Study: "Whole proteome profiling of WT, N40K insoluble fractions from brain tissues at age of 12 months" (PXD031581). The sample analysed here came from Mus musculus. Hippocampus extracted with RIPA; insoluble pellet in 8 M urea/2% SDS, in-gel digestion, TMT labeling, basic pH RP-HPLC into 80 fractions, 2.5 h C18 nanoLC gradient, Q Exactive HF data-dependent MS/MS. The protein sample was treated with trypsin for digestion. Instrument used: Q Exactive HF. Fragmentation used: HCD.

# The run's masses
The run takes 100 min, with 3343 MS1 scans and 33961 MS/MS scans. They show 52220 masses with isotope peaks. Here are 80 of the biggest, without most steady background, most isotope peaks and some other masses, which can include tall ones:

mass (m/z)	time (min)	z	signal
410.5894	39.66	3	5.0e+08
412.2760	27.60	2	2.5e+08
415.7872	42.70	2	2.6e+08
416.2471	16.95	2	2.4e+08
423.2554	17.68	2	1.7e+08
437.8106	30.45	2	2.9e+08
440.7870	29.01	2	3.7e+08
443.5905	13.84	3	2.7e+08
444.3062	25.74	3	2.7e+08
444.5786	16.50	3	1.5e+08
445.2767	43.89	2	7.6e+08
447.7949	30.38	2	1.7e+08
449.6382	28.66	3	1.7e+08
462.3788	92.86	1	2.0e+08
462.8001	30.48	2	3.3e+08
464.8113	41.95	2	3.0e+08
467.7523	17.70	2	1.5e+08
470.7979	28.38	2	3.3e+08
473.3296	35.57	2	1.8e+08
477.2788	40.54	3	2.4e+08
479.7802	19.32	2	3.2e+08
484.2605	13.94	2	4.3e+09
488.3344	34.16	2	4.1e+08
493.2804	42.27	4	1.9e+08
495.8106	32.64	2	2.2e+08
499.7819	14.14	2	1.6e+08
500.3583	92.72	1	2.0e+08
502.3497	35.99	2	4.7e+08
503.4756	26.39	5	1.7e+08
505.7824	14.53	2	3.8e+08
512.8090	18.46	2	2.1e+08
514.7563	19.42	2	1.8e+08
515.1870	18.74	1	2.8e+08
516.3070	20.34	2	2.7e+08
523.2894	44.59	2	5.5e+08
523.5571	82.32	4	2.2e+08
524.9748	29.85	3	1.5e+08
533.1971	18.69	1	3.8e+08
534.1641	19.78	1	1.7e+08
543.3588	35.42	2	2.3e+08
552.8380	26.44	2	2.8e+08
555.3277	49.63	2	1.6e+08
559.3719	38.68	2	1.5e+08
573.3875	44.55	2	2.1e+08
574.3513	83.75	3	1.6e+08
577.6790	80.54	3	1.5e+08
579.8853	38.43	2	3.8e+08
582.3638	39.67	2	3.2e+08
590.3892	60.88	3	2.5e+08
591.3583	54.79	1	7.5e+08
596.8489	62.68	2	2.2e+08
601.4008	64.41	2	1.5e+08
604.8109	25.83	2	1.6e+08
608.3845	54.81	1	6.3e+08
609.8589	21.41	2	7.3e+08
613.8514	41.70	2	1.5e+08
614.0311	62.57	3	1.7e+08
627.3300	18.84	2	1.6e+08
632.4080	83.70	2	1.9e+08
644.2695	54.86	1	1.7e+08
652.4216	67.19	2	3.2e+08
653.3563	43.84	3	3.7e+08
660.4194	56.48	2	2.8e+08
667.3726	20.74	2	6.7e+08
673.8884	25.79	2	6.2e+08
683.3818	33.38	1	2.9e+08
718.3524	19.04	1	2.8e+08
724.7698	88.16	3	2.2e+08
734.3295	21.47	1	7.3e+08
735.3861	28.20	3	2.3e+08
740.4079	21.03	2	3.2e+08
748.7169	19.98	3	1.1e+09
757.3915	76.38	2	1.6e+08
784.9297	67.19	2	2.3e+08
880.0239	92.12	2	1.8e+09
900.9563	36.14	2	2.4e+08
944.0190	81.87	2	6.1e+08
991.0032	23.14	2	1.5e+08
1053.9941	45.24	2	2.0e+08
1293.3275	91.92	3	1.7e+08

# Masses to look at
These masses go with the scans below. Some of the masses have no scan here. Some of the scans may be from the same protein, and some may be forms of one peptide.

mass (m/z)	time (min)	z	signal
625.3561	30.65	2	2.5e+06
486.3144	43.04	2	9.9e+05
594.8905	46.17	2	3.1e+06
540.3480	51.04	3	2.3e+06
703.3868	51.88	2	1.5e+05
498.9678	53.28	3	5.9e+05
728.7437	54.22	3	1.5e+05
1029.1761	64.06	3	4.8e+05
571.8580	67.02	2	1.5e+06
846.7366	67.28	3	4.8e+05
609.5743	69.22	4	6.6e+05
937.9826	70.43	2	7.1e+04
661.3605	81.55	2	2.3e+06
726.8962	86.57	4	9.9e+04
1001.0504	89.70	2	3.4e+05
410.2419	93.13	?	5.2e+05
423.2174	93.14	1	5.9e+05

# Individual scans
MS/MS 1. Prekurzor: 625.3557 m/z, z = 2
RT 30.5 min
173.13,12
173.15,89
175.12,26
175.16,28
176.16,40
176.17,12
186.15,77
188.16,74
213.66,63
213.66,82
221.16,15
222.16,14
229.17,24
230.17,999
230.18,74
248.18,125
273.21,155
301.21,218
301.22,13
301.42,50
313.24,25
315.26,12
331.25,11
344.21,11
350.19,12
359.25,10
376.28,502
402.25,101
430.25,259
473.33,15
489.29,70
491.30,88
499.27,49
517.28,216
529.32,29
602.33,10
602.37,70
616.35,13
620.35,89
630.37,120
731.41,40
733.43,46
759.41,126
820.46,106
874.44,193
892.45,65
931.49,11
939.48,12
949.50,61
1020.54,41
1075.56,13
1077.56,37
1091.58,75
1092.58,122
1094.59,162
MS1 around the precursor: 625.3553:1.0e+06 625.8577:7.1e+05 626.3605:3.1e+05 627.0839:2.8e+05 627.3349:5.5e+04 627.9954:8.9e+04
Assignments: y1 (376.28), y2 (491.30), y3 (620.35), y4 (733.43), y5 (820.46), y6 (949.50), b1 (301.21), b2 (430.25), b3 (517.28), b4 (630.37), b5 (759.41), b6 (874.44), y1-NH3 (359.25), y3-H2O (602.33), y6-H2O (931.49), b3-H2O (499.27), a1 (273.21), a2 (402.25), a3 (489.29), a4 (602.37), a5 (731.41), precursor-H2O++ (616.35), whole tag (230.17)
Plausible peptides: {"[+229.1629]-AESLEDK[+229.1629]": "secure"}
From: Centrosomal protein of 128 kDa (Cep128, Q8BI22)

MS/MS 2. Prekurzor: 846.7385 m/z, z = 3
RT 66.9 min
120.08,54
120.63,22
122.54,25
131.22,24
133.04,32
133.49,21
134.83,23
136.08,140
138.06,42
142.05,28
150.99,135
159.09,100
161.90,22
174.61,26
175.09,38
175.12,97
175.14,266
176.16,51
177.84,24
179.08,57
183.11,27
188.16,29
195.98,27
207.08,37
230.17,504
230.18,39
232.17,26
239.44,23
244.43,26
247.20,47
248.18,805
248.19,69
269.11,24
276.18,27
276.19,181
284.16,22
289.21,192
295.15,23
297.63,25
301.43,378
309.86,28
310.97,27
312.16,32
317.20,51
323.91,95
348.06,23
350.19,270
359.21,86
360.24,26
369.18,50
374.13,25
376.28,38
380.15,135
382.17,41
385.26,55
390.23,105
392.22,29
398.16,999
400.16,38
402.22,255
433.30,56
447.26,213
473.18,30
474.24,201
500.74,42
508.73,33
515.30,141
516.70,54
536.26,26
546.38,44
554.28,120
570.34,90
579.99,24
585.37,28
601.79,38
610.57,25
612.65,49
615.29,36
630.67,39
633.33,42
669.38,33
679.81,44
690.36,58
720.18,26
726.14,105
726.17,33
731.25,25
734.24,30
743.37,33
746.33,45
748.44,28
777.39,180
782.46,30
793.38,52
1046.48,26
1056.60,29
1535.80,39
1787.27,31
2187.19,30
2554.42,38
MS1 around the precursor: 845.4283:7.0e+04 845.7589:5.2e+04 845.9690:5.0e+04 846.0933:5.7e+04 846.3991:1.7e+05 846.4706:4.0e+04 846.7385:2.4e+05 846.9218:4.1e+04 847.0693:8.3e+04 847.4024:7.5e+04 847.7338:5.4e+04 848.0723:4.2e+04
Assignments: no assignments
Plausible peptides: no reliable match

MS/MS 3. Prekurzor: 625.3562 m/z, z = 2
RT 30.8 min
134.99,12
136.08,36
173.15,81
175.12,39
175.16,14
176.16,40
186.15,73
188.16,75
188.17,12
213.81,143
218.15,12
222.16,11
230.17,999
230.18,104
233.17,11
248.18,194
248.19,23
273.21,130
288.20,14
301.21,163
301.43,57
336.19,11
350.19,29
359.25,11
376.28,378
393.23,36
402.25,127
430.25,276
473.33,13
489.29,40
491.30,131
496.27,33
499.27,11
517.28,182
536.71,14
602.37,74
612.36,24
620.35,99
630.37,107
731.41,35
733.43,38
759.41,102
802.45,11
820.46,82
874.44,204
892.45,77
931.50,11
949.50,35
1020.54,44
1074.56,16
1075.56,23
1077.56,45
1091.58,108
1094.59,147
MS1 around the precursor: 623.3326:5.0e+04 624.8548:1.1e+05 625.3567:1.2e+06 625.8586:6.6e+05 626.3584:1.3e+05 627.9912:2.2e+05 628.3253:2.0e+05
Same precursor as scan 1 and at about the same time. Shared peaks include that scan's b5, b6, y1, y2, y3, y4, y5 and y6.
Assignments: y1 (376.28), y2 (491.30), y3 (620.35), y4 (733.43), y5 (820.46), y6 (949.50), b1 (301.21), b2 (430.25), b3 (517.28), b4 (630.37), b5 (759.41), b6 (874.44), y1-NH3 (359.25), y5-H2O (802.45), y6-H2O (931.50), b3-H2O (499.27), b4-H2O (612.36), a1 (273.21), a2 (402.25), a3 (489.29), a4 (602.37), a5 (731.41), whole tag (230.17)
Plausible peptides: {"[+229.1629]-AESLEDK[+229.1629]": "secure"}
From: Centrosomal protein of 128 kDa (Cep128, Q8BI22)

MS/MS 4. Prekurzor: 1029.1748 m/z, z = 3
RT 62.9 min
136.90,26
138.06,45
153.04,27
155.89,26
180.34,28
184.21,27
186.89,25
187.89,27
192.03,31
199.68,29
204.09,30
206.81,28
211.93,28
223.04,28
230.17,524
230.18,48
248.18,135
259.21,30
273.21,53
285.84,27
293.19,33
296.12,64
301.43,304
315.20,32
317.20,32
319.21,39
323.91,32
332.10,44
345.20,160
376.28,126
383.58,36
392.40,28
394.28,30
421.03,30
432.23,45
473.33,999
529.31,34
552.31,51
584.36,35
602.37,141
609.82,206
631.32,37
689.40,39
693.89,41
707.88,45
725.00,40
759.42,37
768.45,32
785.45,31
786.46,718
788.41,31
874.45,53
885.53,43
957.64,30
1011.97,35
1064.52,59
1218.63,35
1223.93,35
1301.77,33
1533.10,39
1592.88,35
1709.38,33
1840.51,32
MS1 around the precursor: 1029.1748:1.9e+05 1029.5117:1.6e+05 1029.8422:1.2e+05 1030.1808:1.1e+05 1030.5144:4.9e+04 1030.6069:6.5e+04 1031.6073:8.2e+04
Assignments: y1 (376.28), y2 (473.33), y3 (602.37), y4 (689.40), y5 (786.46), y6 (885.53), b1 (345.20), b2 (432.23), b4 (631.32), b6++ (552.31), b7 (1218.63), b7++ (609.82), y3-H2O (584.36), y5-H2O (768.45), a1 (317.20), int. C[+57.0215]GN (332.10), whole tag (230.17)
Plausible peptides: {"[+229.1629]-DSAQK[+229.1629]DDM[+15.9949]IFEDC[+57.0215]GNVPSEPK[+229.1629]": "secure"}
From: Sodium/potassium-transporting ATPase subunit beta-1 (Atp1b1, P14094)

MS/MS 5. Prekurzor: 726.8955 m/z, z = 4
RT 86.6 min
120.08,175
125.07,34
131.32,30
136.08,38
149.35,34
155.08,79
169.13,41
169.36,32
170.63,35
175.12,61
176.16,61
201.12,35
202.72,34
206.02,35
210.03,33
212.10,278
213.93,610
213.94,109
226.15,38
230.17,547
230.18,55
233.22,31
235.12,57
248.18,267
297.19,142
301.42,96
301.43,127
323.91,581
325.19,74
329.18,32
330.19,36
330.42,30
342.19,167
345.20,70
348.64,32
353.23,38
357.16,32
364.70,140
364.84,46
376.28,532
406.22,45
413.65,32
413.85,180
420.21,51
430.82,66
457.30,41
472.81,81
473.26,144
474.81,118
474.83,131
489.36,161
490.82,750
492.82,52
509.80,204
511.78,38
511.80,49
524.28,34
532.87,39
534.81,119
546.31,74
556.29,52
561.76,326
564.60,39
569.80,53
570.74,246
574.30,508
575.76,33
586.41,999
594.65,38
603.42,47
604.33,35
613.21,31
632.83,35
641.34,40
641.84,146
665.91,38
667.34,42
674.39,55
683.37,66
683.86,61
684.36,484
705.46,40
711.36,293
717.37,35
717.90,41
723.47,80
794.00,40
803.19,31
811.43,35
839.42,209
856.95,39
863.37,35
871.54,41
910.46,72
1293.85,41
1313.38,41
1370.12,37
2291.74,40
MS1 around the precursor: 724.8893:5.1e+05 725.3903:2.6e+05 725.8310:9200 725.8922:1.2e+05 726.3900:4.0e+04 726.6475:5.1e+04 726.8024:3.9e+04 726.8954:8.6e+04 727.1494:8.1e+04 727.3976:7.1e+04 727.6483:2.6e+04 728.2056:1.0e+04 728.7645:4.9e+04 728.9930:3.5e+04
Assignments: y1 (376.28), y2 (489.36), y3 (586.41), y4 (723.47), b1 (345.20), b2 (473.26), b3 (574.30), b4 (711.36), b5 (839.42), b5++ (420.21), b6 (910.46), y4-H2O (705.46), b3-H2O (556.29), a3 (546.31), a4 (683.37), a5 (811.43), int. PGG (212.10), int. PGGL (325.19), int. LSQ (329.18), imm(F) (120.08), whole tag (230.17)
Plausible peptides: {"[+229.1629]-DQTHQAPGGLSQMGPVSLFHPLK[+229.1629] picked at isotope +1": "probable"}
From: Voltage-dependent N-type calcium channel subunit alpha-1B (Cacna1b, O55017)

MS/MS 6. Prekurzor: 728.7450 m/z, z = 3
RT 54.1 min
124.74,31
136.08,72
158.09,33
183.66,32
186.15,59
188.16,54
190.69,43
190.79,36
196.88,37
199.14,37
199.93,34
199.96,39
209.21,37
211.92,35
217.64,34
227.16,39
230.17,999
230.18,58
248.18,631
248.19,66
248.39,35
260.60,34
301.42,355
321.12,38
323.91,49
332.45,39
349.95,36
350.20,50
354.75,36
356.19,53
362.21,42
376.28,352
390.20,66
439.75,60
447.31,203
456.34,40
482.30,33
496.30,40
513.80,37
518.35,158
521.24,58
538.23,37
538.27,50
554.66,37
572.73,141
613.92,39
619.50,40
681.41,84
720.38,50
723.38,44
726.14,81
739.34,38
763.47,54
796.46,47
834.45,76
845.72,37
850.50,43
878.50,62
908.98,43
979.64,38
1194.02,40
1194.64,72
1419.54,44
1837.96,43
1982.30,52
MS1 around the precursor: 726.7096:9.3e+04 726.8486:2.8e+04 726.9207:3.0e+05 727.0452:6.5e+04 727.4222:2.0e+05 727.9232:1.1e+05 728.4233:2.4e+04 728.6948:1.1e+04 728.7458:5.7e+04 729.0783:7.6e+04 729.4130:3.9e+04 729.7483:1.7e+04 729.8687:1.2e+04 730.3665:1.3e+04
Assignments: y1 (376.28), y2 (447.31), y3 (518.35), y4 (681.41), b1 (390.20), b2 (521.24), b3 (878.50), b3++ (439.75), b4++ (496.30), a1 (362.21), a3 (850.50), imm(Y) (136.08), whole tag (230.17)
Plausible peptides: {"[+229.1629]-C[+57.0215]MK[+229.1629]IPTGQEYAAK[+229.1629]": "secure"}
From: Calcium/calmodulin-dependent protein kinase type II subunit delta (Camk2d, Q6PHZ2)

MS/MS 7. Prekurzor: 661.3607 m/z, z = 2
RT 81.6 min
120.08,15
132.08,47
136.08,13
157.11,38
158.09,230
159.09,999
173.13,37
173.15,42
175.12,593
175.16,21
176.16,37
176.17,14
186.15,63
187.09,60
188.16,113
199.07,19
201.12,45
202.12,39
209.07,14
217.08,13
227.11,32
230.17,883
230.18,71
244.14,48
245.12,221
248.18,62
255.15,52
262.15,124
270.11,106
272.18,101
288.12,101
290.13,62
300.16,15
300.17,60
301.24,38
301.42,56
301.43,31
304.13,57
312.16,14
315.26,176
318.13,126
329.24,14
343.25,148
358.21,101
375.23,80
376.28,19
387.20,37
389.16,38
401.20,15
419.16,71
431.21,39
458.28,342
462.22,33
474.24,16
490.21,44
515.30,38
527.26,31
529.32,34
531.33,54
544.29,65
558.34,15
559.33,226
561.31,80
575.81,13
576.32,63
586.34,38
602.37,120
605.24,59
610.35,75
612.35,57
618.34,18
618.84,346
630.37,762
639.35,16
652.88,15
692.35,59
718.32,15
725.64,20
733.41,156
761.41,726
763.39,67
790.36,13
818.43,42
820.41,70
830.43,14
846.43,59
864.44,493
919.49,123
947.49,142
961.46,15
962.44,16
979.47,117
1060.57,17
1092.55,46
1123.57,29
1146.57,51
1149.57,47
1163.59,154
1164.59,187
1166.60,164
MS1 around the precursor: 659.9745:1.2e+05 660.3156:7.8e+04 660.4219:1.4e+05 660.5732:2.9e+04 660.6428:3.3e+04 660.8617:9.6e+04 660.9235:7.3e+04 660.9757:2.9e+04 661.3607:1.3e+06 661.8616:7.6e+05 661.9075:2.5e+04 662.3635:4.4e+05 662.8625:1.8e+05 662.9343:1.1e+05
Assignments: y1 (175.12), y2 (262.15), y3 (375.23), y4 (561.31), y5 (692.35), y6 (763.39), y7 (864.44), y8 (979.47), b1 (343.25), b2 (458.28), b3 (559.33), b4 (630.37), b5 (761.41), b6 (947.49), b7 (1060.57), y1-H2O (157.11), y1-NH3 (158.09), y2-H2O (244.14), y2-NH3 (245.12), y3-NH3 (358.21), y4-NH3 (544.29), y7-H2O (846.43), y8-H2O (961.46), y8-NH3 (962.44), b4-H2O (612.35), a1 (315.26), a3 (531.33), a4 (602.37), a5 (733.41), a6 (919.49), int. LS-CO (173.13), int. DT-H2O (199.07), int. LS (201.12), int. DT (217.08), int. DTA-H2O (270.11), int. WL-CO (272.18), int. DTA (288.12), int. MW-CO (290.13), int. WL (300.17), int. TAM (304.13), int. MW (318.13), int. WLS (387.20), int. AMW (389.16), int. DTAM (419.16), int. MWL (431.21), int. TAMW (490.21), imm(W) (159.09), whole tag (230.17)
Plausible peptides: {"[+229.1629]-LDTAMWLSR": "secure"}
From: Transmembrane protein 33 (Tmem33, Q9CR67)

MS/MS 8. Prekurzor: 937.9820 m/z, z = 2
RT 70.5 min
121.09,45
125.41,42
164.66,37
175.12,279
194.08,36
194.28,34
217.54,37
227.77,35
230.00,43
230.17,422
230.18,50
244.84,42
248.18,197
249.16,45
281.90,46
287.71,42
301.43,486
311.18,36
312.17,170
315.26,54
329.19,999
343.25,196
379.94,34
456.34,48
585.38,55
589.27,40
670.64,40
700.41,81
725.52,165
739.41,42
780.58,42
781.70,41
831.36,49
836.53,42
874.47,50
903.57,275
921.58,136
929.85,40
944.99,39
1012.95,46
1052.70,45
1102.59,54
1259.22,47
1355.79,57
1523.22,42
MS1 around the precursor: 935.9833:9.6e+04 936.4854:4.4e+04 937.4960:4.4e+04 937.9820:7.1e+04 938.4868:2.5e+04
Assignments: y1 (175.12), y3 (329.19), b1 (343.25), b2 (456.34), b3 (585.38), b4 (700.41), b6 (874.47), b8 (1102.59), y3-H2O (311.18), y3-NH3 (312.17), a1 (315.26), whole tag (230.17)
Plausible peptides: {"[+229.1629]-LLEDSSLDTEVDPGR": "secure"}
From: RasGAP-activating-like protein 1 (Rasal1, Q9Z268)

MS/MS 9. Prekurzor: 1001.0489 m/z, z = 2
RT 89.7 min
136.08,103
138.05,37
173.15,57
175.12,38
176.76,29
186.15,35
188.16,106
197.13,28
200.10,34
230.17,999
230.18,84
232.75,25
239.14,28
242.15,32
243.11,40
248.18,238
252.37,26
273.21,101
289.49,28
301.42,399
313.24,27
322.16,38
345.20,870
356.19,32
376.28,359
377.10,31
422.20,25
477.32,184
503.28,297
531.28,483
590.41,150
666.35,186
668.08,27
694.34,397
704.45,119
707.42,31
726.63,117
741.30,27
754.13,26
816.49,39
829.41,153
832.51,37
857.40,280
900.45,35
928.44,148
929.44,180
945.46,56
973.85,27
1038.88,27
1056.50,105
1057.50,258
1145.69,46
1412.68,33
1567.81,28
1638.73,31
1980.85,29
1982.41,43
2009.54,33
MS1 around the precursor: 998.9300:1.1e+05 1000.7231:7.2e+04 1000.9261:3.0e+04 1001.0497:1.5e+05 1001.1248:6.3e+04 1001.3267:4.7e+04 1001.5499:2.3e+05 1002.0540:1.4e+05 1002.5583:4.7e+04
Assignments: y1 (376.28), y2 (477.32), y3 (590.41), y4 (704.45), y5 (832.51), b1 (345.20), b2 (531.28), b3 (694.34), b4 (857.40), b5 (928.44), b6 (1056.50), a2 (503.28), a3 (666.35), a4 (829.41), a5 (900.45), int. AQ (200.10), int. QL (242.15), int. QN (243.11), int. LQN (356.19), imm(Y) (136.08), whole tag (230.17)
Plausible peptides: {"[+229.1629]-DWYYAQLQNLTK[+229.1629]": "secure"}
From: Adenomatous polyposis coli protein (Apc, Q61315)

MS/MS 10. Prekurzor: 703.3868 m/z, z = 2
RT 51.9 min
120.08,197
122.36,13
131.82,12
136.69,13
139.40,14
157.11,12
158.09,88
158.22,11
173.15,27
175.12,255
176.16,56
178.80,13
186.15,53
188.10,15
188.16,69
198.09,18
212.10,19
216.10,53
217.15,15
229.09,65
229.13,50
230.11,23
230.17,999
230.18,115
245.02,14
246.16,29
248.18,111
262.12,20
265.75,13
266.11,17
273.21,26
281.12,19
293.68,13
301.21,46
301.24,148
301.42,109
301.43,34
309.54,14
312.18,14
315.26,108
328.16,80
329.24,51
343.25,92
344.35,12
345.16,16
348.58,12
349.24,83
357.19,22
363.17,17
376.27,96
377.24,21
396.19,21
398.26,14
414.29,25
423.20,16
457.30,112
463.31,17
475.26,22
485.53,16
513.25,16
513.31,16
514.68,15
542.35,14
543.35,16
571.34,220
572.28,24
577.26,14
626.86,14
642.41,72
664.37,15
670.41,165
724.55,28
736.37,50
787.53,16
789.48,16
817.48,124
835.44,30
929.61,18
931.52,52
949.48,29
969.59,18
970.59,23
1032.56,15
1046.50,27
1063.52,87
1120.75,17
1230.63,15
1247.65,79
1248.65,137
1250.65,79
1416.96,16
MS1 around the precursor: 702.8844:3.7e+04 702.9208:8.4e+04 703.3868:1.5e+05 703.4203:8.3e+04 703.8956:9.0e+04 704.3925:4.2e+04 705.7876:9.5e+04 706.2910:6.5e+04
Assignments: y1 (175.12), y2 (246.16), y4 (475.26), y6 (736.37), y7 (835.44), y8 (949.48), y9 (1063.52), b1 (343.25), b2 (457.30), b3 (571.34), b4 (670.41), b5 (817.48), b6 (931.52), b7 (1032.56), y1-H2O (157.11), y1-NH3 (158.09), y2-NH3 (229.13), y3-NH3 (357.19), y5-NH3 (572.28), y9-NH3 (1046.50), a1 (315.26), a3 (543.35), a4 (642.41), a5 (789.48), int. NNV (328.16), int. FNT-H2O (345.16), int. FNT (363.17), imm(F) (120.08), whole tag (230.17)
Plausible peptides: {"[+229.1629]-LNNVFNTQAR": "probable"}
From: Sphingomyelin phosphodiesterase 3 (Smpd3, Q9JJY3)

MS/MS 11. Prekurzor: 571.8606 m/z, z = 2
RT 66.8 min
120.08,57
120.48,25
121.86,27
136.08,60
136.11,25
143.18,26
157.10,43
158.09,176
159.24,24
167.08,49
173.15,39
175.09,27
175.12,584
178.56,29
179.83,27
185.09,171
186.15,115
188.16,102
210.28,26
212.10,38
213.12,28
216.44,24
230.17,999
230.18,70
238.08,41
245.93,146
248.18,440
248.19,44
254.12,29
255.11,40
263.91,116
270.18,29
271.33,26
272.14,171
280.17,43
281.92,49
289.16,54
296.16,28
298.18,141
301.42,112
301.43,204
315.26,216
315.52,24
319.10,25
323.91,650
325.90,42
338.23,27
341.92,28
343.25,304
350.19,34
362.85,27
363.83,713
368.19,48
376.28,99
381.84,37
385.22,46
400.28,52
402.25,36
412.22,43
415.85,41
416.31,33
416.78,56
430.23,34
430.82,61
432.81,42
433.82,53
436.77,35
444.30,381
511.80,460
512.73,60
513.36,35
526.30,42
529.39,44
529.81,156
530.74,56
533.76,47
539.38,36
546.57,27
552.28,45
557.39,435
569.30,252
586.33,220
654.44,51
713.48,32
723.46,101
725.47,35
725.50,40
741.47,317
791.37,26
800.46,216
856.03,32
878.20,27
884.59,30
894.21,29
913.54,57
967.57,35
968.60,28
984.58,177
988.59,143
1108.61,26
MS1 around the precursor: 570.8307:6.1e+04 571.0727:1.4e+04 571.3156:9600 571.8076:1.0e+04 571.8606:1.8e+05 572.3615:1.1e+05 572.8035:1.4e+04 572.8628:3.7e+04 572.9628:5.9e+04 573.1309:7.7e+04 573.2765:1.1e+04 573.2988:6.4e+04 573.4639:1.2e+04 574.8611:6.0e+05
Assignments: y1 (175.12), y2 (289.16), y3 (402.25), y5 (586.33), y7 (800.46), b1 (343.25), b2 (444.30), b3 (557.39), b4 (654.44), b5 (741.47), b7 (968.60), y1-NH3 (158.09), y2-NH3 (272.14), y3-NH3 (385.22), y5-NH3 (569.30), b3-H2O (539.38), b5-H2O (723.46), a1 (315.26), a2 (416.31), a3 (529.39), a5 (713.48), int. LPS-H2O (280.17), int. LPS (298.18), int. PSIN (412.22), whole tag (230.17)
Plausible peptides: {"[+229.1629]-ITLPSINR": "secure"}
From: Triacylglycerol hydrolase DDHD2 (Ddhd2, Q80Y98)

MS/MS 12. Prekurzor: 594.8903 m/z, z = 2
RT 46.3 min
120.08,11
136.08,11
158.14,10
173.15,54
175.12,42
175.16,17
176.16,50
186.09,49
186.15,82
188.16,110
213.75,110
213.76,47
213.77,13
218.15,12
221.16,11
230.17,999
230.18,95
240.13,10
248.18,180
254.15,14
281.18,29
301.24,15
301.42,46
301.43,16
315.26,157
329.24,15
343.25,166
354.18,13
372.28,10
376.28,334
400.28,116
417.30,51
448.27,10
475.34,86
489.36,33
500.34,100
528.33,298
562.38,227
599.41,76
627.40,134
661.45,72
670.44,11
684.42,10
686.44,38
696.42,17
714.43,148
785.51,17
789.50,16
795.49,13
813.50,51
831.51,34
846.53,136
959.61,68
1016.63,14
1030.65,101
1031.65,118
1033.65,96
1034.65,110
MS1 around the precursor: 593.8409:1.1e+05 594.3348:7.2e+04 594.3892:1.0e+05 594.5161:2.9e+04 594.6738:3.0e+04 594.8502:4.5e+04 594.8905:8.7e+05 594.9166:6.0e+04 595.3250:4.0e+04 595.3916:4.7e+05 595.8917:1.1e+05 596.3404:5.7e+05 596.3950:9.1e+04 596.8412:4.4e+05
Assignments: y1 (376.28), y2 (475.34), y3 (562.38), y4 (661.45), y5 (789.50), y6 (846.53), b1 (343.25), b2 (400.28), b3 (528.33), b4 (627.40), b5 (714.43), b6 (813.50), b5-H2O (696.42), b6-H2O (795.49), a1 (315.26), a2 (372.28), a3 (500.34), a4 (599.41), a5 (686.44), a6 (785.51), int. GQ (186.09), whole tag (230.17)
Plausible peptides: {"[+229.1629]-LGQVSVK[+229.1629]": "uncertain", "[+229.1629]-IGQVSVK[+229.1629]": "uncertain"}
These differ only by I and L, which have the same mass.
From: Triacylglycerol hydrolase DDHD2 (Ddhd2, Q80Y98) (or a close relative)

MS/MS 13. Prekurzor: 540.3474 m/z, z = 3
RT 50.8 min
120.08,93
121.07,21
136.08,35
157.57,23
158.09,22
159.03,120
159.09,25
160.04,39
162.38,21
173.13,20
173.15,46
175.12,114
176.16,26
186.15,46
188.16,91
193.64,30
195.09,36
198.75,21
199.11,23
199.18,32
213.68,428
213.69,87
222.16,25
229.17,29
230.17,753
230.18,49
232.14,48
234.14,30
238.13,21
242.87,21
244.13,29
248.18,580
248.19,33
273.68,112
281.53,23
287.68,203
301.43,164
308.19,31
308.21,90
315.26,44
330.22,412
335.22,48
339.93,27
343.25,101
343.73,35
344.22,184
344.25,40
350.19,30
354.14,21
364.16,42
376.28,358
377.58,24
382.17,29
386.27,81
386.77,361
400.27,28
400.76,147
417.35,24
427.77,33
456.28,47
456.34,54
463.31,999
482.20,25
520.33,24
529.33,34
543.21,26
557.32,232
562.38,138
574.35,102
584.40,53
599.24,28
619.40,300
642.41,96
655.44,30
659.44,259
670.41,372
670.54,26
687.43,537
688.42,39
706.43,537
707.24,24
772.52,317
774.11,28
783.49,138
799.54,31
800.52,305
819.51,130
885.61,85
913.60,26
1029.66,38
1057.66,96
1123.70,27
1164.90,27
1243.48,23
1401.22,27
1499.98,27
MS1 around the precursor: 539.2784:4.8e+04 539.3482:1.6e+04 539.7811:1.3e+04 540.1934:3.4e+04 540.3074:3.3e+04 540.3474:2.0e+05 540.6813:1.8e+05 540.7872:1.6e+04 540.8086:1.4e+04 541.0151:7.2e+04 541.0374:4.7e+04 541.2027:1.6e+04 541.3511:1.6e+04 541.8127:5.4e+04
Assignments: y1 (376.28), y2 (463.31), y3 (562.38), y4 (619.40), y5 (706.43), y6 (819.51), b1 (386.27), b1++ (193.64), b3 (574.35), b3++ (287.68), b4 (687.43), b4++ (344.22), b5 (800.52), b5++ (400.76), b6 (913.60), b8 (1057.66), b8++ (529.33), y5-H2O (688.42), b2-NH3 (456.28), b3-NH3 (557.32), b4-NH3 (670.41), b4-H2O++ (335.22), b5-NH3 (783.49), b8-H2O++ (520.33), a4 (659.44), a5 (772.52), a6 (885.61), a8 (1029.66), int. SGV (244.13), whole tag (230.17)
Plausible peptides: {"[+229.1629]-RSTLIISGVSK[+229.1629]": "secure"}
From: Phospholipid transfer protein C2CD2L (C2cd2l, Q80X80)

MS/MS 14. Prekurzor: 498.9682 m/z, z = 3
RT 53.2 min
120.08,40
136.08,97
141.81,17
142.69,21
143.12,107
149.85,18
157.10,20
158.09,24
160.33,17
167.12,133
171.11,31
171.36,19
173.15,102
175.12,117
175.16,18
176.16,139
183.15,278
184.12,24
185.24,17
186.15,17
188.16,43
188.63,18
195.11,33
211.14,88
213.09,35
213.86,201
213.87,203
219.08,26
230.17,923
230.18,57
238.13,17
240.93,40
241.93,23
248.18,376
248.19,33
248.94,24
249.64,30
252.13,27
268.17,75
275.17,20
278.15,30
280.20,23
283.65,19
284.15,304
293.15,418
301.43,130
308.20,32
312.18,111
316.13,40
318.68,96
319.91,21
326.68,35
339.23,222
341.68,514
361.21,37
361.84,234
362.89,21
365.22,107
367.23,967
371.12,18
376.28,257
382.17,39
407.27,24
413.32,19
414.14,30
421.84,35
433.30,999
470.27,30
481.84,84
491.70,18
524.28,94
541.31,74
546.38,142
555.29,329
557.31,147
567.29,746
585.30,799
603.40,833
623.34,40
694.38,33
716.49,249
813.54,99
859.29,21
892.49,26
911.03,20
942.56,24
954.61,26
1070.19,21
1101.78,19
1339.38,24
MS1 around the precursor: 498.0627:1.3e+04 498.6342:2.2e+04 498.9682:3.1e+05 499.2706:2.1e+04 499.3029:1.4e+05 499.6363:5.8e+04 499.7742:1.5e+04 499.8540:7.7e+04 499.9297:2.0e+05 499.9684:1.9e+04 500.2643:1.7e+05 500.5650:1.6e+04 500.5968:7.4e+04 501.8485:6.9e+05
Assignments: y1 (376.28), y2 (433.30), y3 (546.38), y4 (603.40), y5 (716.49), y6 (813.54), y6++ (407.27), b1 (367.23), b1++ (184.12), b2++ (249.64), b3 (585.30), b3++ (293.15), b4++ (341.68), b6 (892.49), b3-H2O (567.29), b3-H2O++ (284.15), a1 (339.23), a2 (470.27), a3 (557.31), int. LG-CO (143.12), int. PP-CO (167.12), int. LG (171.11), int. PL-CO (183.15), int. PP (195.11), int. PL (211.14), int. MS (219.08), int. PLG (268.17), int. PPL (308.20), int. MSP (316.13), int. PPLG (365.22), whole tag (230.17)
Plausible peptides: {"[+229.1629]-HMSPPLGLGK[+229.1629]": "secure"}
From: Voltage-dependent N-type calcium channel subunit alpha-1B (Cacna1b, O55017)

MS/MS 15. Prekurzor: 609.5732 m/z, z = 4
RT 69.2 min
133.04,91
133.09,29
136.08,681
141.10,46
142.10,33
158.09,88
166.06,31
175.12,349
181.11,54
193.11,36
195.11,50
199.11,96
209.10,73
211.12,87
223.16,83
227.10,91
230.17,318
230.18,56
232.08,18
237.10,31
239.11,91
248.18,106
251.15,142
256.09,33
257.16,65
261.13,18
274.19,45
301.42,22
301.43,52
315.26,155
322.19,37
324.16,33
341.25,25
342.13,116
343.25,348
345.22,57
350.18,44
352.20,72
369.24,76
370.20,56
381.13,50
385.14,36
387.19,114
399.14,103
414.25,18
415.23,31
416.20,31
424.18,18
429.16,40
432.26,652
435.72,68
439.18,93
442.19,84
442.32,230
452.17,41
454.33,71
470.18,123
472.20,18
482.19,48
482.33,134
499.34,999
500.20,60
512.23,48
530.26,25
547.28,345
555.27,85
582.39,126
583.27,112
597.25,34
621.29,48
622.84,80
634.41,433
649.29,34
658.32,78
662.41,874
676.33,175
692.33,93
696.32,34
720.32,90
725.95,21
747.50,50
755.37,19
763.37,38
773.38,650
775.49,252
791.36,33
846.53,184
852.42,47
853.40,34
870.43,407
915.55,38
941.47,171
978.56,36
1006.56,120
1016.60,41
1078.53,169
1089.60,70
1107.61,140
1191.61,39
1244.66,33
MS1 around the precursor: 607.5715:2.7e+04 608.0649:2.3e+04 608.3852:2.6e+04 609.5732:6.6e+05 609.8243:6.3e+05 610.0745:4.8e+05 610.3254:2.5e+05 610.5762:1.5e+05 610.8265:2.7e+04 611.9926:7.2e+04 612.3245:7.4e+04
Assignments: y1 (175.12), y2 (274.19), y3 (345.22), y4 (432.26), y5 (547.28), y6 (676.33), y7 (773.38), y7++ (387.19), y8 (870.43), y8++ (435.72), y9 (941.47), y10 (1078.53), y11 (1191.61), b1 (343.25), b2 (442.32), b3 (499.34), b4 (662.41), b5 (775.49), b6 (846.53), b7 (1006.56), b8 (1107.61), b9 (1244.66), b9++ (622.84), y1-NH3 (158.09), y2-NH3 (257.16), y4-H2O (414.25), y4-NH3 (415.23), y5-NH3 (530.26), y6-H2O (658.32), y7-H2O (755.37), y8-H2O (852.42), y8-NH3 (853.40), b8-H2O (1089.60), a1 (315.26), a4 (634.41), a5 (747.50), a7 (978.56), int. HA-CO (181.11), int. PP (195.11), int. PE-CO (199.11), int. HA (209.10), int. TH-CO (211.12), int. HL-CO (223.16), int. PE (227.10), int. AC[+57.0215] (232.08), int. TH (239.11), int. HL (251.15), int. LHA (322.19), int. PPE (324.16), int. PED (342.13), int. THL (352.20), int. C[+57.0215]TH-H2O (381.13), int. C[+57.0215]TH (399.14), int. PEDS (429.16), int. PPED (439.18), int. AC[+57.0215]TH (470.18), int. PEDSA (500.20), int. C[+57.0215]THL (512.23), int. PPEDSA (597.25), imm(C(cam)) (133.04), imm(Y) (136.08), whole tag (230.17)
Plausible peptides: {"[+229.1629]-IVGYIAC[+57.0215]THLHAPPEDSAVR": "secure"}
From: Sphingomyelin phosphodiesterase 3 (Smpd3, Q9JJY3)

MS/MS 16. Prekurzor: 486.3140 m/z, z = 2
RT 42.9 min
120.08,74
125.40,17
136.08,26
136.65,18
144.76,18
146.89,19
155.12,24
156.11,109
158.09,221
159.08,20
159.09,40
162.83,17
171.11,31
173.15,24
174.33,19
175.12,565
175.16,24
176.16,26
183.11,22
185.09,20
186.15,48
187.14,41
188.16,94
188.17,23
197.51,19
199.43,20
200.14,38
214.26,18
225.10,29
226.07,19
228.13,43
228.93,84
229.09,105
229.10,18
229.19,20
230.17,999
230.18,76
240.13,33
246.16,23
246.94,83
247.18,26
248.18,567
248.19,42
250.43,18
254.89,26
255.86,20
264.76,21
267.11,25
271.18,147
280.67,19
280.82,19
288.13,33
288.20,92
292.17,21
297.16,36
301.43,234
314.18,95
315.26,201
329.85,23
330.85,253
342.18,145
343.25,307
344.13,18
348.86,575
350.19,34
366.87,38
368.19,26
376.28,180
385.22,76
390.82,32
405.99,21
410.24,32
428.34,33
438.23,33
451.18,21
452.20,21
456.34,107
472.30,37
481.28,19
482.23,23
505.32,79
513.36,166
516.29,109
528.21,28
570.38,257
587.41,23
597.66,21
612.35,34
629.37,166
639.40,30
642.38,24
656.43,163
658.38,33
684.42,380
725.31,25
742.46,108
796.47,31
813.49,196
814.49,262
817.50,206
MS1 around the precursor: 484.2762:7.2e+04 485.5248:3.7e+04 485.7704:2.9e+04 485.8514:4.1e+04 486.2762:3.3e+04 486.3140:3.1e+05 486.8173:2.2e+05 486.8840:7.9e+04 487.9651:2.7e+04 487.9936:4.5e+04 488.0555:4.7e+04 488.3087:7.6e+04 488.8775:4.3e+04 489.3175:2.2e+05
Assignments: y1 (175.12), y2 (288.20), y5 (516.29), y6 (629.37), b1 (343.25), b2 (456.34), b3 (513.36), b4 (570.38), b5 (684.42), y1-NH3 (158.09), y2-NH3 (271.18), y3-NH3 (385.22), y6-NH3 (612.35), a1 (315.26), a2 (428.34), a5 (656.43), int. LGG (228.13), int. GGN (229.09), int. LGGN (342.18), whole tag (230.17)
Plausible peptides: {"[+229.1629]-LLGGNIR": "favoured", "[+229.1629]-ILGGNLR": "outside chance"}
These differ only by I and L, which have the same mass.
From: Fatty acid CoA ligase Acsl3 (Acsl3, Q9CZW4)

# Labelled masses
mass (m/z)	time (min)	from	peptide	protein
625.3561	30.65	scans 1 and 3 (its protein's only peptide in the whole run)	[+229.1629]-AESLEDK[+229.1629]	Cep128 (rests on one peptide)
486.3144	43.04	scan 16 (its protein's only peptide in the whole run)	[+229.1629]-LLGGNIR (I or L uncertain)	Acsl3 (rests on one peptide)
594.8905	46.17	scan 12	[+229.1629]-LGQVSVK[+229.1629] (I or L uncertain)	Ddhd2 (or a close relative)
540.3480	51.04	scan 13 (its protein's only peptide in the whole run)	[+229.1629]-RSTLIISGVSK[+229.1629]	C2cd2l (rests on one peptide)
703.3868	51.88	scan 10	[+229.1629]-LNNVFNTQAR	Smpd3
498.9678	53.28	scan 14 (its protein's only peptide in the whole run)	[+229.1629]-HMSPPLGLGK[+229.1629]	Cacna1b (rests on one peptide)
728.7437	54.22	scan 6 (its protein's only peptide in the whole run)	[+229.1629]-C[+57.0215]MK[+229.1629]IPTGQEYAAK[+229.1629]	Camk2d (rests on one peptide)
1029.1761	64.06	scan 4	[+229.1629]-DSAQK[+229.1629]DDM[+15.9949]IFEDC[+57.0215]GNVPSEPK[+229.1629]	Atp1b1
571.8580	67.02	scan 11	[+229.1629]-ITLPSINR	Ddhd2
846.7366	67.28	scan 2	unlabelled	-
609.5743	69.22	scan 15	[+229.1629]-IVGYIAC[+57.0215]THLHAPPEDSAVR	Smpd3
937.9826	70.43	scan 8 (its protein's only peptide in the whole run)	[+229.1629]-LLEDSSLDTEVDPGR	Rasal1 (rests on one peptide)
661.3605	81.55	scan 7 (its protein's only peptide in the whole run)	[+229.1629]-LDTAMWLSR	Tmem33 (rests on one peptide)
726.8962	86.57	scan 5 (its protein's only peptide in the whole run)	[+229.1629]-DQTHQAPGGLSQMGPVSLFHPLK[+229.1629] picked at isotope +1	Cacna1b (rests on one peptide)
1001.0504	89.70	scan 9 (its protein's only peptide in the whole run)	[+229.1629]-DWYYAQLQNLTK[+229.1629]	Apc (rests on one peptide)
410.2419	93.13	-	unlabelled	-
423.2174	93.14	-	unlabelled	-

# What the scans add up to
- Scans 5 and 14: 2 peptides of Voltage-dependent N-type calcium channel subunit alpha-1B (Cacna1b, O55017). These scans cover residues 1746-1755 and 1863-1885 of its 2327 residues.
- Scans 10 and 15: 2 peptides of Sphingomyelin phosphodiesterase 3 (Smpd3, Q9JJY3). These scans cover residues 141-150 and 451-470 of its 655 residues.
- Scans 11 and 12: 2 peptides of Triacylglycerol hydrolase DDHD2 (Ddhd2, Q80Y98). These scans cover residues 288-295 and 474-480 of its 699 residues. 1 of the peptides could also come from a close relative.